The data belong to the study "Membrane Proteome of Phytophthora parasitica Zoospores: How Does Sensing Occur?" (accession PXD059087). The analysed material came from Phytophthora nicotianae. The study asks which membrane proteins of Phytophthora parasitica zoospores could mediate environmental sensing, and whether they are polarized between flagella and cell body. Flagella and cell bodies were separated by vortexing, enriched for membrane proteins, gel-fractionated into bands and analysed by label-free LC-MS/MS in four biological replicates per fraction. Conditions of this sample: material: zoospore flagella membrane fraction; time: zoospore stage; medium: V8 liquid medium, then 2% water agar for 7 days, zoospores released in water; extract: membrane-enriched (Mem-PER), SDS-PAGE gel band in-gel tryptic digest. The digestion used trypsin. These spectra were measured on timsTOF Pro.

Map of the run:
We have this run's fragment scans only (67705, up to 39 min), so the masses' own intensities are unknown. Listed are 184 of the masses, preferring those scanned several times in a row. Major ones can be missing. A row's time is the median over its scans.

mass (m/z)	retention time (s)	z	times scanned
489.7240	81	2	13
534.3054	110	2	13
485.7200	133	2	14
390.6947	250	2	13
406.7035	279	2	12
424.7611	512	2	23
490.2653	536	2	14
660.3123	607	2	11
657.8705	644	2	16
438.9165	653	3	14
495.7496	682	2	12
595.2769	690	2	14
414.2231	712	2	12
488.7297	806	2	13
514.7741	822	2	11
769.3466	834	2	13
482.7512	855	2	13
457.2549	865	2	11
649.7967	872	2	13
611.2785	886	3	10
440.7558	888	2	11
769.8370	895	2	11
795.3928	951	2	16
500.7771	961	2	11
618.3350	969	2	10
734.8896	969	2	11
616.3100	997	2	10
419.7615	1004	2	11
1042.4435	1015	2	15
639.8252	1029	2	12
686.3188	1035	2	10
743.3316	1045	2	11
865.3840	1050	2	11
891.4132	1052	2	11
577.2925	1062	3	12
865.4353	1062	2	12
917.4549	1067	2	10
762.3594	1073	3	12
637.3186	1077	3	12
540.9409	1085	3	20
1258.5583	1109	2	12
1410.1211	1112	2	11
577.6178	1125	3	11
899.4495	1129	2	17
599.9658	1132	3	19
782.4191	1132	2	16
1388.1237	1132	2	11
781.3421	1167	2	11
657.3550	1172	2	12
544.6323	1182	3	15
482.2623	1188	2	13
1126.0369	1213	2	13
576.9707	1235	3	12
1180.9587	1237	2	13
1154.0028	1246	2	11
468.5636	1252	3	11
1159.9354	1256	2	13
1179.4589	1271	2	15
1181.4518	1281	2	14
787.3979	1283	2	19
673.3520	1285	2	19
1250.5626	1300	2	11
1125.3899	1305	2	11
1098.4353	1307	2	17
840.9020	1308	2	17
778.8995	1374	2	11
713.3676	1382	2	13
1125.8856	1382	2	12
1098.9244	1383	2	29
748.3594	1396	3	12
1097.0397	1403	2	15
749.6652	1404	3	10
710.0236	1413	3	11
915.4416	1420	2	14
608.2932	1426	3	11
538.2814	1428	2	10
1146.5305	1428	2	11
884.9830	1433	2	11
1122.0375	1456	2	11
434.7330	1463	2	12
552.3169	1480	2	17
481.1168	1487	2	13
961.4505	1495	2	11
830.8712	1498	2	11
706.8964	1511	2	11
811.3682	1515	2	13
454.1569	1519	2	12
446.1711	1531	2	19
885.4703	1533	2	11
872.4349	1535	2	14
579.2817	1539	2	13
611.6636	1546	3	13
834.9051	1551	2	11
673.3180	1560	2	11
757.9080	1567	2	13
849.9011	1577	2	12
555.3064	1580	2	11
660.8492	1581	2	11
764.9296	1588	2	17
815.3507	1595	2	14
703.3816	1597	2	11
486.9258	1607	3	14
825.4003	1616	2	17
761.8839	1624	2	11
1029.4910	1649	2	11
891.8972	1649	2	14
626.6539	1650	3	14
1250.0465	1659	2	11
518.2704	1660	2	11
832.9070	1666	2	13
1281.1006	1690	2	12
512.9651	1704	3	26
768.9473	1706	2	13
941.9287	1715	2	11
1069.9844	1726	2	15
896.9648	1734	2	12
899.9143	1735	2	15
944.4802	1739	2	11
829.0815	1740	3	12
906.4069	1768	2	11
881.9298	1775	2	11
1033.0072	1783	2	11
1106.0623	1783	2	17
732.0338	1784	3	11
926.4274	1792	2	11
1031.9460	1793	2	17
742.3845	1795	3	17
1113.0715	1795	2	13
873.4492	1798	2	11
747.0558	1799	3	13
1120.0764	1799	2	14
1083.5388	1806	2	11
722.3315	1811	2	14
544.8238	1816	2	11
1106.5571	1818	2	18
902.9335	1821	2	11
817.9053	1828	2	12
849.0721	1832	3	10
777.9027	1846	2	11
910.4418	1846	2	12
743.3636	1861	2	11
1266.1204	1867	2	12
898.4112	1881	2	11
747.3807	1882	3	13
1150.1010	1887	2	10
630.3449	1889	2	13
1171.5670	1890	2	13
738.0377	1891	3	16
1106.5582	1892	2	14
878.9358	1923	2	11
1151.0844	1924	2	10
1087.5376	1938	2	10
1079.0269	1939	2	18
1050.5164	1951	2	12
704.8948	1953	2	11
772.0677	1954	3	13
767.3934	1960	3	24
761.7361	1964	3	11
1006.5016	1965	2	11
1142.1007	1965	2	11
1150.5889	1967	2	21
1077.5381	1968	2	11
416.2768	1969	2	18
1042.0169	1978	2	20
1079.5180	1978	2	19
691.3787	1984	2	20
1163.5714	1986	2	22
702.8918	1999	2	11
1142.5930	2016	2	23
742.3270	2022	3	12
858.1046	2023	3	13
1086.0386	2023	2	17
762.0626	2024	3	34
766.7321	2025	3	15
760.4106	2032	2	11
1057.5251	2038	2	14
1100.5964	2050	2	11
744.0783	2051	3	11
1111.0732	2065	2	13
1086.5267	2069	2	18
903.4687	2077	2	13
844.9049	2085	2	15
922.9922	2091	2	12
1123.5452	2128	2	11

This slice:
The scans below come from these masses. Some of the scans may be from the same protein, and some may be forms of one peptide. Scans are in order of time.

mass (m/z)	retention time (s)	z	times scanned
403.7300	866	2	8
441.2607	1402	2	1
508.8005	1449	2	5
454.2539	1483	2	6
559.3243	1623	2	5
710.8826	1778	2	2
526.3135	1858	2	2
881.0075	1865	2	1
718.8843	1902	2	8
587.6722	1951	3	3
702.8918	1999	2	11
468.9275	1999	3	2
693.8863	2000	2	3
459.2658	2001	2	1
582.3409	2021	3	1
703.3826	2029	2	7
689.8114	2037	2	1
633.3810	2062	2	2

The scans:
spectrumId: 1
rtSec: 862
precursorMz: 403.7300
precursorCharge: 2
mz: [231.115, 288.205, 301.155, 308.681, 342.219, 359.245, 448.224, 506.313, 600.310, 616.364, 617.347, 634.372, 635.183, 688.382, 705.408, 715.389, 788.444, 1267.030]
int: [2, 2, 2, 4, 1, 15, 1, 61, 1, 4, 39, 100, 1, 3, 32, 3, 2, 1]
Labelled peaks: 288.21 = y2 +LR, 359.25 = y3 +A, 506.31 = y4 +F, 634.37 = y5 +Q, 705.41 = y6 +A, 301.16 = b3 +TAQ, 448.22 = b4 +F, 342.22 = y3-17, 617.35 = y5-17, 688.38 = y6-17
Putative peptide: TAQFALR, 99%
Protein: MARVEL domain-containing protein (L914_10627, W2N8Q4)

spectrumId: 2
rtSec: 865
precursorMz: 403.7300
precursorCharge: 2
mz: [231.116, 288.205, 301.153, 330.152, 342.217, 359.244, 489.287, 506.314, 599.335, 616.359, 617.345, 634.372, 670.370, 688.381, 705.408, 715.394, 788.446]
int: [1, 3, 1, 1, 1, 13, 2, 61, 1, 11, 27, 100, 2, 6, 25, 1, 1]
Same precursor as scan 1 and at about the same time. Shared peaks include that scan's b3, y2, y3, y4, y5 and y6.
Labelled peaks: 288.21 = y2 +LR, 359.24 = y3 +A, 506.31 = y4 +F, 634.37 = y5 +Q, 705.41 = y6 +A, 301.15 = b3 +TAQ, 342.22 = y3-17, 489.29 = y4-17, 617.35 = y5-17, 688.38 = y6-17
Putative peptide: TAQFALR, 99%
Protein: MARVEL domain-containing protein (L914_10627, W2N8Q4)

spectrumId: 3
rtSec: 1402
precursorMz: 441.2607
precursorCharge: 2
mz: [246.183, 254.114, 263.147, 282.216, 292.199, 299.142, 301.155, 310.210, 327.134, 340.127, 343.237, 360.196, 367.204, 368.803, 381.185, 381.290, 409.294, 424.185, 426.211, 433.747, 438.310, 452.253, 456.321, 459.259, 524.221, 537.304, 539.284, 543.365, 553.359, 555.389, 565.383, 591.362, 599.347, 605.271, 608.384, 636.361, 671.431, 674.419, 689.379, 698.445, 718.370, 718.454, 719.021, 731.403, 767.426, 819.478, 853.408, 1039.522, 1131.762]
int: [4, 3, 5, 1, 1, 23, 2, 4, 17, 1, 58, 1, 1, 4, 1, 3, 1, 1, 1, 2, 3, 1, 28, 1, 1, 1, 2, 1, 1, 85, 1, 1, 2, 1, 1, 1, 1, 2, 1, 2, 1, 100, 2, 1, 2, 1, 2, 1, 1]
Labelled peaks: 246.18 = y2 +VK, 343.24 = y3 +P, 456.32 = y4 +L, 555.39 = y5 +V, 718.45 = y6 +Y, 327.13 = b2 +YY, 539.28 = b4 +VL, 438.31 = y4-18, 299.14 = a2
Putative peptide: YYVLPVK, 99%
Protein: MARVEL domain-containing protein (L914_10627, W2N8Q4)

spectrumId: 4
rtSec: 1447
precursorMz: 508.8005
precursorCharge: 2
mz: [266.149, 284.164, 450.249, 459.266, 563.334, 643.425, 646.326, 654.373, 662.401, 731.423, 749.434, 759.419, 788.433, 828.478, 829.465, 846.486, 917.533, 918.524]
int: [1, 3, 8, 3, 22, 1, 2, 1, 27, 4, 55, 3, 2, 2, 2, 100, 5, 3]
Labelled peaks: 450.25 = y3 +FQR, 563.33 = y4 +L, 662.40 = y5 +V, 749.43 = y6 +S, 846.49 = y7 +P, 917.53 = y8 +A, 459.27 = y8^2, 731.42 = y6-18, 828.48 = y7-18, 829.47 = y7-17, 266.15 = int. PSV-18, 284.16 = int. PSV
Putative peptide: VAPSVLFQR, 99%
Protein: MARVEL domain-containing protein (L914_10627, W2N8Q4)

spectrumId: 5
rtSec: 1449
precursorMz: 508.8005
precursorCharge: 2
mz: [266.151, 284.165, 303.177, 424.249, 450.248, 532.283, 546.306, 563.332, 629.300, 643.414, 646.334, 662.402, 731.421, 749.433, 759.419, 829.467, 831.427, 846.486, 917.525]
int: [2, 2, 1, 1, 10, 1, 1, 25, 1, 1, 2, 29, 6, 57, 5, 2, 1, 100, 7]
The same precursor as scan 4 and at about the same time. The peaks in common include scan 4's y3, y4, y5, y6, y7 and y8.
Labelled peaks: 303.18 = y2 +QR, 450.25 = y3 +F, 563.33 = y4 +L, 662.40 = y5 +V, 749.43 = y6 +S, 846.49 = y7 +P, 917.53 = y8 +A, 546.31 = y4-17, 731.42 = y6-18, 829.47 = y7-17
Putative peptide: VAPSVLFQR, 99%
Protein: MARVEL domain-containing protein (L914_10627, W2N8Q4)

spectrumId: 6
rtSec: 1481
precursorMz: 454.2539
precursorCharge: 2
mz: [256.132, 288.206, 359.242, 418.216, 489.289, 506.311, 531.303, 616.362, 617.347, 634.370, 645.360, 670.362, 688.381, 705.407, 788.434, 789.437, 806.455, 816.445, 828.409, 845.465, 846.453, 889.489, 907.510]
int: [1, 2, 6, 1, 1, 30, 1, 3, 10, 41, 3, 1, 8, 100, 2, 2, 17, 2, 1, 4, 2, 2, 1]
Compared with scan 1, the neutral mass is about 101.05 Da heavier. Shared peaks include scan 1's y2, y3, y4, y5 and y6.
Labelled peaks: 288.21 = y2 +LR, 359.24 = y3 +A, 506.31 = y4 +F, 634.37 = y5 +Q, 705.41 = y6 +A, 806.46 = y7 +T, 489.29 = y4-17, 617.35 = y5-17, 688.38 = y6-17, 256.13 = b3-18, 907.51 = prec
Putative peptide: TTAQFALR, 99%
Protein: MARVEL domain-containing protein (L914_10627, W2N8Q4)

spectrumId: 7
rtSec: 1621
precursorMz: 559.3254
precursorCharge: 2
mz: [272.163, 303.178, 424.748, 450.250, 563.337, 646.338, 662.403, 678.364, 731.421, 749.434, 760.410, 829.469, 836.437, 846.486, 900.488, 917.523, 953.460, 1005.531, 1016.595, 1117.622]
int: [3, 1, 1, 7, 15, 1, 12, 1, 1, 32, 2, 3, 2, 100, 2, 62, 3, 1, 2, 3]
Against scan 4, the neutral mass is about 101.05 Da heavier. Recurring here: that scan's y3, y4, y5, y6, y7 and y8.
Labelled peaks: 303.18 = y2 +QR, 450.25 = y3 +F, 563.34 = y4 +L, 662.40 = y5 +V, 749.43 = y6 +S, 846.49 = y7 +P, 917.52 = y8 +A, 1016.60 = y9 +V, 272.16 = b3 +TVA, 731.42 = y6-18, 829.47 = y7-17, 900.49 = y8-17
Putative peptide: TVAPSVLFQR, 99%
Protein: MARVEL domain-containing protein (L914_10627, W2N8Q4)

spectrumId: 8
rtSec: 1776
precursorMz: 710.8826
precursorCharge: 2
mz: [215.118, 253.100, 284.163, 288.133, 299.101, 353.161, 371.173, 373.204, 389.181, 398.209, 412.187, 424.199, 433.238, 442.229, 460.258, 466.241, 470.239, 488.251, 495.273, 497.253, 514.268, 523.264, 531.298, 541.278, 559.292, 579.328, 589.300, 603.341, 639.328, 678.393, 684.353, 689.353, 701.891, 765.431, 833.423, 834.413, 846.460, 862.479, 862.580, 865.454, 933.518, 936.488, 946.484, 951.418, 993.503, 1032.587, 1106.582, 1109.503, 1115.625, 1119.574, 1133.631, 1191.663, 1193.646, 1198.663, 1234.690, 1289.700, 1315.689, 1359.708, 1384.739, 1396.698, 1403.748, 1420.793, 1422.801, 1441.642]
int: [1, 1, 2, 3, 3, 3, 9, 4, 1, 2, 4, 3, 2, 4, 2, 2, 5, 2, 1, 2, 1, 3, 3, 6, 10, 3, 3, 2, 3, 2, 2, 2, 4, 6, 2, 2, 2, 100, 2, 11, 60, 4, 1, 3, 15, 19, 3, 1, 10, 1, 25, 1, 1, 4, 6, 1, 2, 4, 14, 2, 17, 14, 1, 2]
Labelled peaks: none made
Putative peptide: unassigned

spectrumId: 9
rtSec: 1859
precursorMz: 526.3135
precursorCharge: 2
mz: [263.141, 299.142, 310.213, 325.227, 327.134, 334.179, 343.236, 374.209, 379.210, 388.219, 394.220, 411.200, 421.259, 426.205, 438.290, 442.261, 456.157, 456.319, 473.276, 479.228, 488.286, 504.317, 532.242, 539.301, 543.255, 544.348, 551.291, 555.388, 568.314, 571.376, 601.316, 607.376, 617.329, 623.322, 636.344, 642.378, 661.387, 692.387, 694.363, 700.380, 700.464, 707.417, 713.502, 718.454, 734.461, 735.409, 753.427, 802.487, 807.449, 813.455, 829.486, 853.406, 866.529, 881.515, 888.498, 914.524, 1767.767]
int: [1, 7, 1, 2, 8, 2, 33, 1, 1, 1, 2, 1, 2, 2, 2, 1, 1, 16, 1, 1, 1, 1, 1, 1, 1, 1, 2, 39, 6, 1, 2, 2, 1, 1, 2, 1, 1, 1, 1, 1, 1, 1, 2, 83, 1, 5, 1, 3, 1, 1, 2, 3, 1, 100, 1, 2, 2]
Compared with scan 3, the neutral mass is about 170.11 Da heavier. Shared peaks include scan 3's y3, y4, y5 and y6.
Labelled peaks: 343.24 = y3 +PVK, 456.32 = y4 +L, 555.39 = y5 +V, 718.45 = y6 +Y, 881.52 = y7 +Y, 334.18 = b3 +GLY, 325.23 = y3-18, 479.23 = b4-18, 263.14 = int. YV, 299.14 = int. YY-28, 310.21 = int. VLP, 327.13 = int. YY, 426.21 = int. YYV, 473.28 = int. YVLP
Putative peptide: GLYYVLPVK, 99%
Protein: MARVEL domain-containing protein (L914_10627, W2N8Q4)

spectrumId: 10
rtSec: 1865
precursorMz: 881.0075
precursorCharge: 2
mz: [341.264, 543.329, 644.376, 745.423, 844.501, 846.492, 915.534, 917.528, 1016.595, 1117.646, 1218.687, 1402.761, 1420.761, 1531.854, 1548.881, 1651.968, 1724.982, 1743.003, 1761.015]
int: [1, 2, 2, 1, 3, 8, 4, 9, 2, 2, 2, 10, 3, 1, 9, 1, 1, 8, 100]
Relative to scan 7, the neutral mass is about 643.36 Da heavier. Recurring here: scan 7's y7, y8 and y9. Shifted by that mass: that scan's b3 to 915.53 (b8 here).
Labelled peaks: 846.49 = y7, 917.53 = y8 +A, 1016.60 = y9 +V, 1117.65 = y10 +T, 1218.69 = y11 +T, 1420.76 = y12 +W(ox), 1548.88 = y13 +K, 543.33 = b4, 644.38 = b5 +T, 745.42 = b6 +T, 844.50 = b7 +V, 915.53 = b8 +A, 1402.76 = y12-18, 1531.85 = y13-17, 1761.02 = prec
Putative peptide: VLKW(ox)TTVAPSVLFQR, 90%
Protein: MARVEL domain-containing protein (L914_10627, W2N8Q4)

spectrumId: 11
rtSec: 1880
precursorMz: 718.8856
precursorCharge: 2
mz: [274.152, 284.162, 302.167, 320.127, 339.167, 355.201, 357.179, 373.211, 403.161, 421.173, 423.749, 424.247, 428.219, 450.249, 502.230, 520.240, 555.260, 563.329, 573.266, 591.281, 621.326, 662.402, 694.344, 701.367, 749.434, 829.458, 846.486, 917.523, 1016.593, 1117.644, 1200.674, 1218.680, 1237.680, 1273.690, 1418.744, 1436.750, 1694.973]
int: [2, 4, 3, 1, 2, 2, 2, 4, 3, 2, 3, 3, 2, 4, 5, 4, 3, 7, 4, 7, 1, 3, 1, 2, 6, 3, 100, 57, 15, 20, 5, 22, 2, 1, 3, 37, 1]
Relative to scan 7, the neutral mass is about 319.12 Da heavier. Recurring here: scan 7's y3, y4, y5, y6, y7, y8 and y9. Moved by the same mass: that scan's b3 to 591.28 (b5 here).
Labelled peaks: 450.25 = y3 +FQR, 563.33 = y4 +L, 662.40 = y5 +V, 749.43 = y6 +S, 846.49 = y7 +P, 423.75 = y7^2, 917.52 = y8 +A, 1016.59 = y9 +V, 1117.64 = y10 +T, 1218.68 = y11 +T, 320.13 = b2 +W(diox)T, 421.17 = b3 +T, 520.24 = b4 +V, 591.28 = b5 +A, 829.46 = y7-17, 1200.67 = y11-18, 403.16 = b3-18, 502.23 = b4-18, 573.27 = b5-18, 284.16 = int. PSV, 355.20 = int. VAPS, 373.21 = int. TTVA
Putative peptide: W(diox)TTVAPSVLFQR, 90%
Protein: MARVEL domain-containing protein (L914_10627, W2N8Q4)

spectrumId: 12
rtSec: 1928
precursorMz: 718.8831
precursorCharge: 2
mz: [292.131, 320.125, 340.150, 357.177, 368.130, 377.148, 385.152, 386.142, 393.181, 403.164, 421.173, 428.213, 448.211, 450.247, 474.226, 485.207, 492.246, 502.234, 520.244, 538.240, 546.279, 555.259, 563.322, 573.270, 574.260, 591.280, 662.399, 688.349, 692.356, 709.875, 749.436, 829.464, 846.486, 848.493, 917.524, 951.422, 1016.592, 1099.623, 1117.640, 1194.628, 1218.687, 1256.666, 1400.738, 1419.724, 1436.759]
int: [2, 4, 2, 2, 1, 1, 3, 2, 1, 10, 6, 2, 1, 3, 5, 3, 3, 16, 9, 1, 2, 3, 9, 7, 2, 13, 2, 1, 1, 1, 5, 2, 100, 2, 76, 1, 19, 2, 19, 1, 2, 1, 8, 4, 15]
The same precursor as scan 11. Recurring here: that scan's y3, y5, y6, y7, y8, y9, y10 and y11.
Labelled peaks: 450.25 = y3 +FQR, 662.40 = y5 +VL, 749.44 = y6 +S, 846.49 = y7 +P, 917.52 = y8 +A, 1016.59 = y9 +V, 1117.64 = y10 +T, 1218.69 = y11 +T, 320.13 = b2 +W(diox)T, 421.17 = b3 +T, 520.24 = b4 +V, 591.28 = b5 +A, 829.46 = y7-17, 1099.62 = y10-18, 403.16 = b3-18, 502.23 = b4-18, 573.27 = b5-18, 292.13 = a2, 393.18 = a3, 492.25 = a4, 709.88 = prec-18^2, 1436.76 = prec
Putative peptide: W(diox)TTVAPSVLFQR, 90%
Protein: MARVEL domain-containing protein (L914_10627, W2N8Q4)

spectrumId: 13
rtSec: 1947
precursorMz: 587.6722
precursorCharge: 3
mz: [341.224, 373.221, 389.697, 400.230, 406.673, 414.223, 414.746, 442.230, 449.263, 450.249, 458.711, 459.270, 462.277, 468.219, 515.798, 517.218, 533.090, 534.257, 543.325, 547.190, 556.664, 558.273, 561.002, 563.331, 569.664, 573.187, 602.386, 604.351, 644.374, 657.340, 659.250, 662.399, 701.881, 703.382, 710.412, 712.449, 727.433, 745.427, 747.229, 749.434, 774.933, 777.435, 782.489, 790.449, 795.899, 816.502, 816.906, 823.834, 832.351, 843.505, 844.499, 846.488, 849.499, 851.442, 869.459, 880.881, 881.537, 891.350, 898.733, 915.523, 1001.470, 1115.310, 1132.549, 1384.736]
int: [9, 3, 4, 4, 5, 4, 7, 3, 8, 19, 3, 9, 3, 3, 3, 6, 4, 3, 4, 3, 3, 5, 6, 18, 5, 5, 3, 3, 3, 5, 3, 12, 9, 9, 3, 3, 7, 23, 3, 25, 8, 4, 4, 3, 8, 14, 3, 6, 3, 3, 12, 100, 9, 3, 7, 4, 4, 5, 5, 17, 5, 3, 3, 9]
Same neutral mass as scan 10, in a different charge state. The peaks in common include that scan's b4, b5, b6, b7, b8 and y7.
Labelled peaks: 450.25 = y3 +FQR, 563.33 = y4 +L, 662.40 = y5 +V, 749.43 = y6 +S, 846.49 = y7 +P, 459.27 = y8^2 +A, 774.93 = y13^2, 543.33 = b4, 644.37 = b5 +T, 745.43 = b6 +T, 373.22 = b6^2, 844.50 = b7 +V, 915.52 = b8 +A, 414.75 = y7-18^2, 701.88 = y12-18^2, 449.26 = b8-18^2, 816.50 = a7
Putative peptide: VLKW(ox)TTVAPSVLFQR, 75%
Protein: MARVEL domain-containing protein (L914_10627, W2N8Q4), if the peptide is right

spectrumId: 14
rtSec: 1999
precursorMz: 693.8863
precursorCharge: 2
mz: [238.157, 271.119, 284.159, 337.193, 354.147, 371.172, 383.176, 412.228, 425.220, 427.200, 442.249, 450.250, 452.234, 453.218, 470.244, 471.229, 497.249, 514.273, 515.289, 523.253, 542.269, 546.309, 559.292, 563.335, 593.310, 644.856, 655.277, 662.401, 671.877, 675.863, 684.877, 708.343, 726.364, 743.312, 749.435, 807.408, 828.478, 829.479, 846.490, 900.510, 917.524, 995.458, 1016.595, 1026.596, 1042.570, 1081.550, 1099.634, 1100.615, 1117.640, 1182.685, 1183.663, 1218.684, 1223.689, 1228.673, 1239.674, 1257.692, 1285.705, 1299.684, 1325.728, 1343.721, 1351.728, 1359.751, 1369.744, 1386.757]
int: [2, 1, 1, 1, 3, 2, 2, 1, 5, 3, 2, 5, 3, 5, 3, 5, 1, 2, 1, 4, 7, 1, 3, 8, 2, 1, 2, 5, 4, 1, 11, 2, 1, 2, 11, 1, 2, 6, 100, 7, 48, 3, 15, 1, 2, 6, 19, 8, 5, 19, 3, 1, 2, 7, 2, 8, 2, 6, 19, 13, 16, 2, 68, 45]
Labelled peaks: none made
Putative peptide: no peptide assigned

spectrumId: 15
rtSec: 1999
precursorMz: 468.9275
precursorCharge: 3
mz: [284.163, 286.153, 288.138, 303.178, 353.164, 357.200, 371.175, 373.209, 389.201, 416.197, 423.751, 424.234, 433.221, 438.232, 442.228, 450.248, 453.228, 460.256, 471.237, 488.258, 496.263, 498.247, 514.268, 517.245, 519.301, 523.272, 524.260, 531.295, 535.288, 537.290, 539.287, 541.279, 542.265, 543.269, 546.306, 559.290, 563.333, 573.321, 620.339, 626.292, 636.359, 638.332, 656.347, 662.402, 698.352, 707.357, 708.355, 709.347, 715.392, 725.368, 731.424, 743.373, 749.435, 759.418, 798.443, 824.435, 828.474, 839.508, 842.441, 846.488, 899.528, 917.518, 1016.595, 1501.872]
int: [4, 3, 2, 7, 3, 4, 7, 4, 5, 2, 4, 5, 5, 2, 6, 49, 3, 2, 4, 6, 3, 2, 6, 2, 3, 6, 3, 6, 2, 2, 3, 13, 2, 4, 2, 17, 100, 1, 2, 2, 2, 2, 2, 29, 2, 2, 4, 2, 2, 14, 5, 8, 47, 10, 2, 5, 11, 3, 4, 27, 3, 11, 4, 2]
Against scan 12, the neutral mass is about 31.99 Da lighter. Recurring here: that scan's y3, y5, y6, y7, y8 and y9. Shifted by that mass: that scan's b2 to 288.14, b4 to 488.26, b5 to 559.29.
Labelled peaks: 303.18 = y2 +QR, 450.25 = y3 +F, 563.33 = y4 +L, 662.40 = y5 +V, 749.44 = y6 +S, 846.49 = y7 +P, 423.75 = y7^2, 917.52 = y8 +A, 1016.60 = y9 +V, 288.14 = b2 +WT, 488.26 = b4 +TV, 559.29 = b5 +A, 656.35 = b6 +P, 743.37 = b7 +S, 842.44 = b8 +V, 286.15 = y2-17, 433.22 = y3-17, 546.31 = y4-17, 731.42 = y6-18, 828.47 = y7-18, 899.53 = y8-18, 371.18 = b3-18, 541.28 = b5-18, 638.33 = b6-18, 725.37 = b7-18, 824.44 = b8-18, 460.26 = a4, 531.30 = a5, 284.16 = int. PSV, 373.21 = int. TTVA
Putative peptide: WTTVAPSVLFQR, 99%
Protein: MARVEL domain-containing protein (L914_10627, W2N8Q4)

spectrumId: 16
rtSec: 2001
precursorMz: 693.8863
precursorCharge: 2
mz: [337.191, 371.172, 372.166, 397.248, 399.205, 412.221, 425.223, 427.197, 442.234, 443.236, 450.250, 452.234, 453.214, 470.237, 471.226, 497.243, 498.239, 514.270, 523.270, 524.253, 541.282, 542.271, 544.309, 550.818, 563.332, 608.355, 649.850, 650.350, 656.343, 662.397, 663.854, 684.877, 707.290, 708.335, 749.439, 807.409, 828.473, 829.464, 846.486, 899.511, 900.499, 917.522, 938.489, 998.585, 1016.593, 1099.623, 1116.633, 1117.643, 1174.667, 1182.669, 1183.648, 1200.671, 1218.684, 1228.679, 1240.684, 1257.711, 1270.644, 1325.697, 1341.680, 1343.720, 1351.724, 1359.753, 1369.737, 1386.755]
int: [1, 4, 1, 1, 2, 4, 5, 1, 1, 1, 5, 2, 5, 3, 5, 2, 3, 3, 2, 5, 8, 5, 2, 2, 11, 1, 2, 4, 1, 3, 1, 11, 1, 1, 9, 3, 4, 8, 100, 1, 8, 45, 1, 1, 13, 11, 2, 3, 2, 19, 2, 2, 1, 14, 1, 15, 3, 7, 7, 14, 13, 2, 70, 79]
Labelled peaks: none made
Putative peptide: no confident match

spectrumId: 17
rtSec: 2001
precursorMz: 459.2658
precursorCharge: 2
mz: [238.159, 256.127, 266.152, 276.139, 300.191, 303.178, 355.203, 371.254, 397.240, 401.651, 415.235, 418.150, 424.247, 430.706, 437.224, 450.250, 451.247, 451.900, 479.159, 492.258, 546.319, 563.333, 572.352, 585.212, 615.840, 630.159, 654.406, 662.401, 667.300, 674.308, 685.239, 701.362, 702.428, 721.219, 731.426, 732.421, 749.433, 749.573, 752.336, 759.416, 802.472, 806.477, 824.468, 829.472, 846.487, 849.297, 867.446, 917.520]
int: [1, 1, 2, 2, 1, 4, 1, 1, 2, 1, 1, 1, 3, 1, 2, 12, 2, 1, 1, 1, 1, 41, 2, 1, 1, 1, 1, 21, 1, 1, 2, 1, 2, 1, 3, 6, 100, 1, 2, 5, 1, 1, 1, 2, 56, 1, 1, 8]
Relative to scan 4, the neutral mass is about 99.07 Da lighter. The peaks in common include scan 4's y3, y4, y5, y6 and y7.
Labelled peaks: 303.18 = y2 +QR, 450.25 = y3 +F, 563.33 = y4 +L, 662.40 = y5 +V, 749.43 = y6 +S, 846.49 = y7 +P, 256.13 = b3 +APS, 355.20 = b4 +V, 731.43 = y6-18, 415.24 = y7-17^2, 917.52 = prec, 300.19 = int. SVL
Putative peptide: APSVLFQR, 99%
Protein: MARVEL domain-containing protein (L914_10627, W2N8Q4)

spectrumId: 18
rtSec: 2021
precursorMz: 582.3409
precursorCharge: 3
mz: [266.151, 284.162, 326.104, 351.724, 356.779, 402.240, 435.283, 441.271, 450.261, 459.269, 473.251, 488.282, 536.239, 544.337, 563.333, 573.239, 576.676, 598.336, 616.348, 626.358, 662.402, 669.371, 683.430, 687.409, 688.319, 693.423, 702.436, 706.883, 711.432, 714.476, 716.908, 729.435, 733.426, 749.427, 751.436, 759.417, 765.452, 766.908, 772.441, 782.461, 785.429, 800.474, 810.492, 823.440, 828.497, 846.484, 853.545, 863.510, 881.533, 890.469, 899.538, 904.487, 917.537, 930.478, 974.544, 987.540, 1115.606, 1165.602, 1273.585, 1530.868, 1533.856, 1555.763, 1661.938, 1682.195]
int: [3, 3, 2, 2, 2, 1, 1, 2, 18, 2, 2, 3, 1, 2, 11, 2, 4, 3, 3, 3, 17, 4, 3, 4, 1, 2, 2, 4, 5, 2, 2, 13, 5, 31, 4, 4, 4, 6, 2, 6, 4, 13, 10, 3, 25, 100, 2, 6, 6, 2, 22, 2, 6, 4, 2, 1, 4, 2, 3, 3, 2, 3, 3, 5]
Relative to scan 10, this peptide measures about 16.00 Da lighter. The peaks in common include scan 10's y7 and y8. Moved by the same mass: that scan's b6 to 729.44, b7 to 828.50, b8 to 899.54.
Labelled peaks: 563.33 = y4, 662.40 = y5 +V, 749.43 = y6 +S, 846.48 = y7 +P, 917.54 = y8 +A, 459.27 = y8^2, 729.44 = b6, 828.50 = b7 +V, 899.54 = b8 +A, 450.26 = y8-18^2, 711.43 = b6-18, 810.49 = b7-18, 881.53 = b8-18, 441.27 = b8-18^2, 576.68 = prec-17^3, 266.15 = int. PSV-18, 284.16 = int. PSV
Putative peptide: VLKWTTVAPSVLFQR, 90%
Protein: MARVEL domain-containing protein (L914_10627, W2N8Q4)

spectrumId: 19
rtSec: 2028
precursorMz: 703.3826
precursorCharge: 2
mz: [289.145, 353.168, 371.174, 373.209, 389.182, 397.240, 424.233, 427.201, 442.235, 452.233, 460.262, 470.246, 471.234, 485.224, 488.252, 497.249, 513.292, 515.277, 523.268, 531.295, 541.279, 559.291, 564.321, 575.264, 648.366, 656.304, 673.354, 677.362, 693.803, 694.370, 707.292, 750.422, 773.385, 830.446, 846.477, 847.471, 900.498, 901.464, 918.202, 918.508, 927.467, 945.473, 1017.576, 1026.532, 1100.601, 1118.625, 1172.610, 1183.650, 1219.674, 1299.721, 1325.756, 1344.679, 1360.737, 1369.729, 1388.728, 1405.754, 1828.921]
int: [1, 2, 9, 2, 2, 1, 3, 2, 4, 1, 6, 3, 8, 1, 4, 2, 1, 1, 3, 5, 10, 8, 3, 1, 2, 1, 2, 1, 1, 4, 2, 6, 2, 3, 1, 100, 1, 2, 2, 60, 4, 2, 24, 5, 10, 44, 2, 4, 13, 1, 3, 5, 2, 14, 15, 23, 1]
Against scan 15, the neutral mass is about 0.99 Da heavier. The peaks in common include scan 15's b4 and b5. Shifted by that mass: that scan's y4 to 564.32, y6 to 750.42, y7 to 847.47, y8 to 918.51, y9 to 1017.58.
Labelled peaks: 564.32 = y4, 750.42 = y6 +SV, 847.47 = y7 +P, 918.51 = y8 +A, 1017.58 = y9 +V, 1118.63 = y10 +T, 1219.67 = y11 +T, 389.18 = b3 +WTT, 488.25 = b4 +V, 559.29 = b5 +A, 830.45 = y7-17, 900.50 = y8-18, 371.17 = b3-18, 470.25 = b4-18, 541.28 = b5-18, 531.30 = a5, 694.37 = prec-18^2, 1405.75 = prec, 373.21 = int. TTVA, 673.35 = int. PSVLFQ(deam)
Putative peptide: WTTVAPSVLFQ(deam)R, 90%
Protein: MARVEL domain-containing protein (L914_10627, W2N8Q4)

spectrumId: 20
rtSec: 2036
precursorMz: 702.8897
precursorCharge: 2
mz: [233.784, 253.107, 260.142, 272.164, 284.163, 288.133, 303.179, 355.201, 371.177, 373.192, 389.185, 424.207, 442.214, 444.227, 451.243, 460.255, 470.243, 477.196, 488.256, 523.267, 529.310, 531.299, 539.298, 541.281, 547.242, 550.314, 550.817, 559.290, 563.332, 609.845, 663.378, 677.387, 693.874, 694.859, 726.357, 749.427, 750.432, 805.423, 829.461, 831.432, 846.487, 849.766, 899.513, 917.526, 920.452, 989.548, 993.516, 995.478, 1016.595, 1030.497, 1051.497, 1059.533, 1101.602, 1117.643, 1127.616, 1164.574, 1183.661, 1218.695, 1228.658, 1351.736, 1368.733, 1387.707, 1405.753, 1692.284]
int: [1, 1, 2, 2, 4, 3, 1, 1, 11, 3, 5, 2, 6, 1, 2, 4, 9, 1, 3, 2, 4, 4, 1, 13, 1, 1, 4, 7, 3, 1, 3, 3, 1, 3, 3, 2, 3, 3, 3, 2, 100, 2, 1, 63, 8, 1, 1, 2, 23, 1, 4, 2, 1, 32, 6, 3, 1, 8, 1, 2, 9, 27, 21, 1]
The same neutral mass as scan 15, in a different charge state. The peaks in common include scan 15's b4, b5, y2, y4, y6, y7, y8 and y9.
Labelled peaks: 303.18 = y2 +QR, 563.33 = y4 +LF, 749.43 = y6 +SV, 846.49 = y7 +P, 917.53 = y8 +A, 1016.60 = y9 +V, 1117.64 = y10 +T, 1218.70 = y11 +T, 609.85 = y11^2, 288.13 = b2 +WT, 389.19 = b3 +T, 488.26 = b4 +V, 559.29 = b5 +A, 829.46 = y7-17, 899.51 = y8-18, 550.31 = y10-18^2, 550.82 = y10-17^2, 371.18 = b3-18, 470.24 = b4-18, 541.28 = b5-18, 260.14 = a2, 460.26 = a4, 531.30 = a5, 272.16 = int. TVA, 284.16 = int. PSV, 355.20 = int. VAPS
Putative peptide: WTTVAPSVLFQR, 99%
Protein: MARVEL domain-containing protein (L914_10627, W2N8Q4)

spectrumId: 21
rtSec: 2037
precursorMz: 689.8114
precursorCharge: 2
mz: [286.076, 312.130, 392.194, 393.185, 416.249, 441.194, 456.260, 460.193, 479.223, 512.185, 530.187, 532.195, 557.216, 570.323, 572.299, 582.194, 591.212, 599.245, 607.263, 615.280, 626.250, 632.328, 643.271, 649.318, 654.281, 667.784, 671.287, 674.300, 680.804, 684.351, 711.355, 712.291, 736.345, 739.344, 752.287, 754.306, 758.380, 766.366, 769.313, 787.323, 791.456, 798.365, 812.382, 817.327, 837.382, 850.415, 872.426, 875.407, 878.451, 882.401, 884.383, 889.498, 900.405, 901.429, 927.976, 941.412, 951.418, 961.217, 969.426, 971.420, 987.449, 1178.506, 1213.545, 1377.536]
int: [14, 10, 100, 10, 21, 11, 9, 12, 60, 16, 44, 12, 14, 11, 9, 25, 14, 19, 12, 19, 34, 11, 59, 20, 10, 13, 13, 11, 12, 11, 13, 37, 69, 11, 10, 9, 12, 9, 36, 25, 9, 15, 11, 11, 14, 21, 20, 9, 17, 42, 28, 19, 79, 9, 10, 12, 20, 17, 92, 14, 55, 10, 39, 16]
Labelled peaks: 479.22 = y4, 649.32 = y6 +GL, 736.35 = y7 +S, 530.19 = b5, 643.27 = b6 +L, 787.32 = b8 +SG, 900.41 = b9 +L, 987.45 = b10 +S, 1213.55 = b12 +PE, 626.25 = b6-17, 712.29 = b7-18, 769.31 = b8-18, 882.40 = b9-18, 969.43 = b10-18, 615.28 = a6, 680.80 = prec-18^2
Putative peptide: NDDGQLSGLSPEF, 99%
Protein: MARVEL domain-containing protein (L914_10627, W2N8Q4)

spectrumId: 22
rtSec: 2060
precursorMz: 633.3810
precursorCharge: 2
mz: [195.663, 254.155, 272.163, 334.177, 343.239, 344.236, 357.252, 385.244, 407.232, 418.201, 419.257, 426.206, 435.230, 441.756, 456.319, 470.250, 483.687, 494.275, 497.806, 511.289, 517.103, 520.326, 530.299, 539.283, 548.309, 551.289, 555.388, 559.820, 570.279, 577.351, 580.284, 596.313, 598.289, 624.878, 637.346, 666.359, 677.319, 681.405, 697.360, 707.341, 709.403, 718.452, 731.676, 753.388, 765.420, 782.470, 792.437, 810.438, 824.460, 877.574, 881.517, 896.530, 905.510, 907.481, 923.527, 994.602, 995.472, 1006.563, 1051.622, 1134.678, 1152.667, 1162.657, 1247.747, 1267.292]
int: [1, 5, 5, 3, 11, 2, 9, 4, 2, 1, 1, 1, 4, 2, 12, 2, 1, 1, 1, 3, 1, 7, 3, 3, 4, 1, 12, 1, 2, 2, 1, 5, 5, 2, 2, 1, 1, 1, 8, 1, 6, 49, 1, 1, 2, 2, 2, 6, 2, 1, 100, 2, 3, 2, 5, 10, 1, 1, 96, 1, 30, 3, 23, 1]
Relative to scan 9, this peptide measures about 214.13 Da heavier. The peaks in common include scan 9's y3, y4, y5, y6 and y7. Shifted by that mass: that scan's b3 to 548.31 (b5 here).
Labelled peaks: 343.24 = y3 +PVK, 456.32 = y4 +L, 555.39 = y5 +V, 718.45 = y6 +Y, 881.52 = y7 +Y, 994.60 = y8 +L, 497.81 = y8^2, 1051.62 = y9 +G, 1152.67 = y10 +T, 272.16 = b3 +LTG, 385.24 = b4 +L, 548.31 = b5 +Y, 810.44 = b7 +YV, 923.53 = b8 +L, 530.30 = b5-18, 792.44 = b7-18, 905.51 = b8-18, 357.25 = a4, 334.18 = int. GLY, 426.21 = int. YYV
Putative peptide: LTGLYYVLPVK, 99%
Protein: MARVEL domain-containing protein (L914_10627, W2N8Q4)

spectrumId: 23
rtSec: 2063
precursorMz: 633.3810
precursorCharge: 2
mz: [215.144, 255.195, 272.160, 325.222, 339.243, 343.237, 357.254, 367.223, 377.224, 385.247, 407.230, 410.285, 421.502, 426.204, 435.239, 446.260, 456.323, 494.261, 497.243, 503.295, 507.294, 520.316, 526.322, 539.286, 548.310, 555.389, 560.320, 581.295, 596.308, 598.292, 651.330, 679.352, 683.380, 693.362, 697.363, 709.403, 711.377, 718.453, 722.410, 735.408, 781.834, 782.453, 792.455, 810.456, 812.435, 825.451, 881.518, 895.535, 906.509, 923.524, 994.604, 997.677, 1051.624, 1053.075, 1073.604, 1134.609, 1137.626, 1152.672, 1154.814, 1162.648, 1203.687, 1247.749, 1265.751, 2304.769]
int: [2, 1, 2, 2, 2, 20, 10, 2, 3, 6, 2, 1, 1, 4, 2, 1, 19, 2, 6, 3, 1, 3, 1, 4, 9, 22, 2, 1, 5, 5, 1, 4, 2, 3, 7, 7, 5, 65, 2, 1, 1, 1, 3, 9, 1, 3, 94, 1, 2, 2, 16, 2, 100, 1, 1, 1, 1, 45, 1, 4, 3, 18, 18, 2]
Same precursor as scan 22 and at about the same time. The peaks in common include scan 22's y3, y4, y5, y6, y7, y8, y9 and y10.
Labelled peaks: 343.24 = y3 +PVK, 456.32 = y4 +L, 555.39 = y5 +V, 718.45 = y6 +Y, 881.52 = y7 +Y, 994.60 = y8 +L, 1051.62 = y9 +G, 1152.67 = y10 +T, 272.16 = b3 +LTG, 385.25 = b4 +L, 548.31 = b5 +Y, 711.38 = b6 +Y, 923.52 = b8 +VL, 693.36 = b6-18, 357.25 = a4, 520.32 = a5, 683.38 = a6, 895.54 = a8, 1265.75 = prec, 426.20 = int. YYV, 497.24 = int. GLYY, 539.29 = int. LYYV
Putative peptide: LTGLYYVLPVK, 99%
Protein: MARVEL domain-containing protein (L914_10627, W2N8Q4)

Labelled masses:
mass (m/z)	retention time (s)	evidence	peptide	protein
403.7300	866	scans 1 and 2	TAQFALR	MARVEL domain-containing protein (W2N8Q4)
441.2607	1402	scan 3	YYVLPVK	MARVEL domain-containing protein (W2N8Q4)
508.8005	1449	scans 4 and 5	VAPSVLFQR	MARVEL domain-containing protein (W2N8Q4)
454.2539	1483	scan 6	TTAQFALR	MARVEL domain-containing protein (W2N8Q4)
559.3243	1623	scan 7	TVAPSVLFQR	MARVEL domain-containing protein (W2N8Q4)
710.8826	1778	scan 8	unknown	-
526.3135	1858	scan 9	GLYYVLPVK	MARVEL domain-containing protein (W2N8Q4)
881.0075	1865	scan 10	VLKW(ox)TTVAPSVLFQR	MARVEL domain-containing protein (W2N8Q4)
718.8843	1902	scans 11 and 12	W(diox)TTVAPSVLFQR	MARVEL domain-containing protein (W2N8Q4)
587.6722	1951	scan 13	VLKW(ox)TTVAPSVLFQR (uncertain)	MARVEL domain-containing protein (W2N8Q4), if the peptide is right
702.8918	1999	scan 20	WTTVAPSVLFQR	MARVEL domain-containing protein (W2N8Q4)
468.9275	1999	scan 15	WTTVAPSVLFQR	MARVEL domain-containing protein (W2N8Q4)
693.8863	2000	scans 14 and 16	unknown	-
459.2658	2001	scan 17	APSVLFQR	MARVEL domain-containing protein (W2N8Q4)
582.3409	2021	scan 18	VLKWTTVAPSVLFQR	MARVEL domain-containing protein (W2N8Q4)
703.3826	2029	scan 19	WTTVAPSVLFQ(deam)R	MARVEL domain-containing protein (W2N8Q4)
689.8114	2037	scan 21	NDDGQLSGLSPEF	MARVEL domain-containing protein (W2N8Q4)
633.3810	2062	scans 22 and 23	LTGLYYVLPVK	MARVEL domain-containing protein (W2N8Q4)

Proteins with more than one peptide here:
- Scans 1, 2, 3, 4, 5, 6, 7, 9, 10, 11, 12, 15, 17, 18, 19, 20, 21, 22 and 23: 11 peptides of MARVEL domain-containing protein (L914_10627, W2N8Q4). These scans cover residues 4-11, 32-44 and 54-79 of its 357 residues. Scan 13 may belong here too.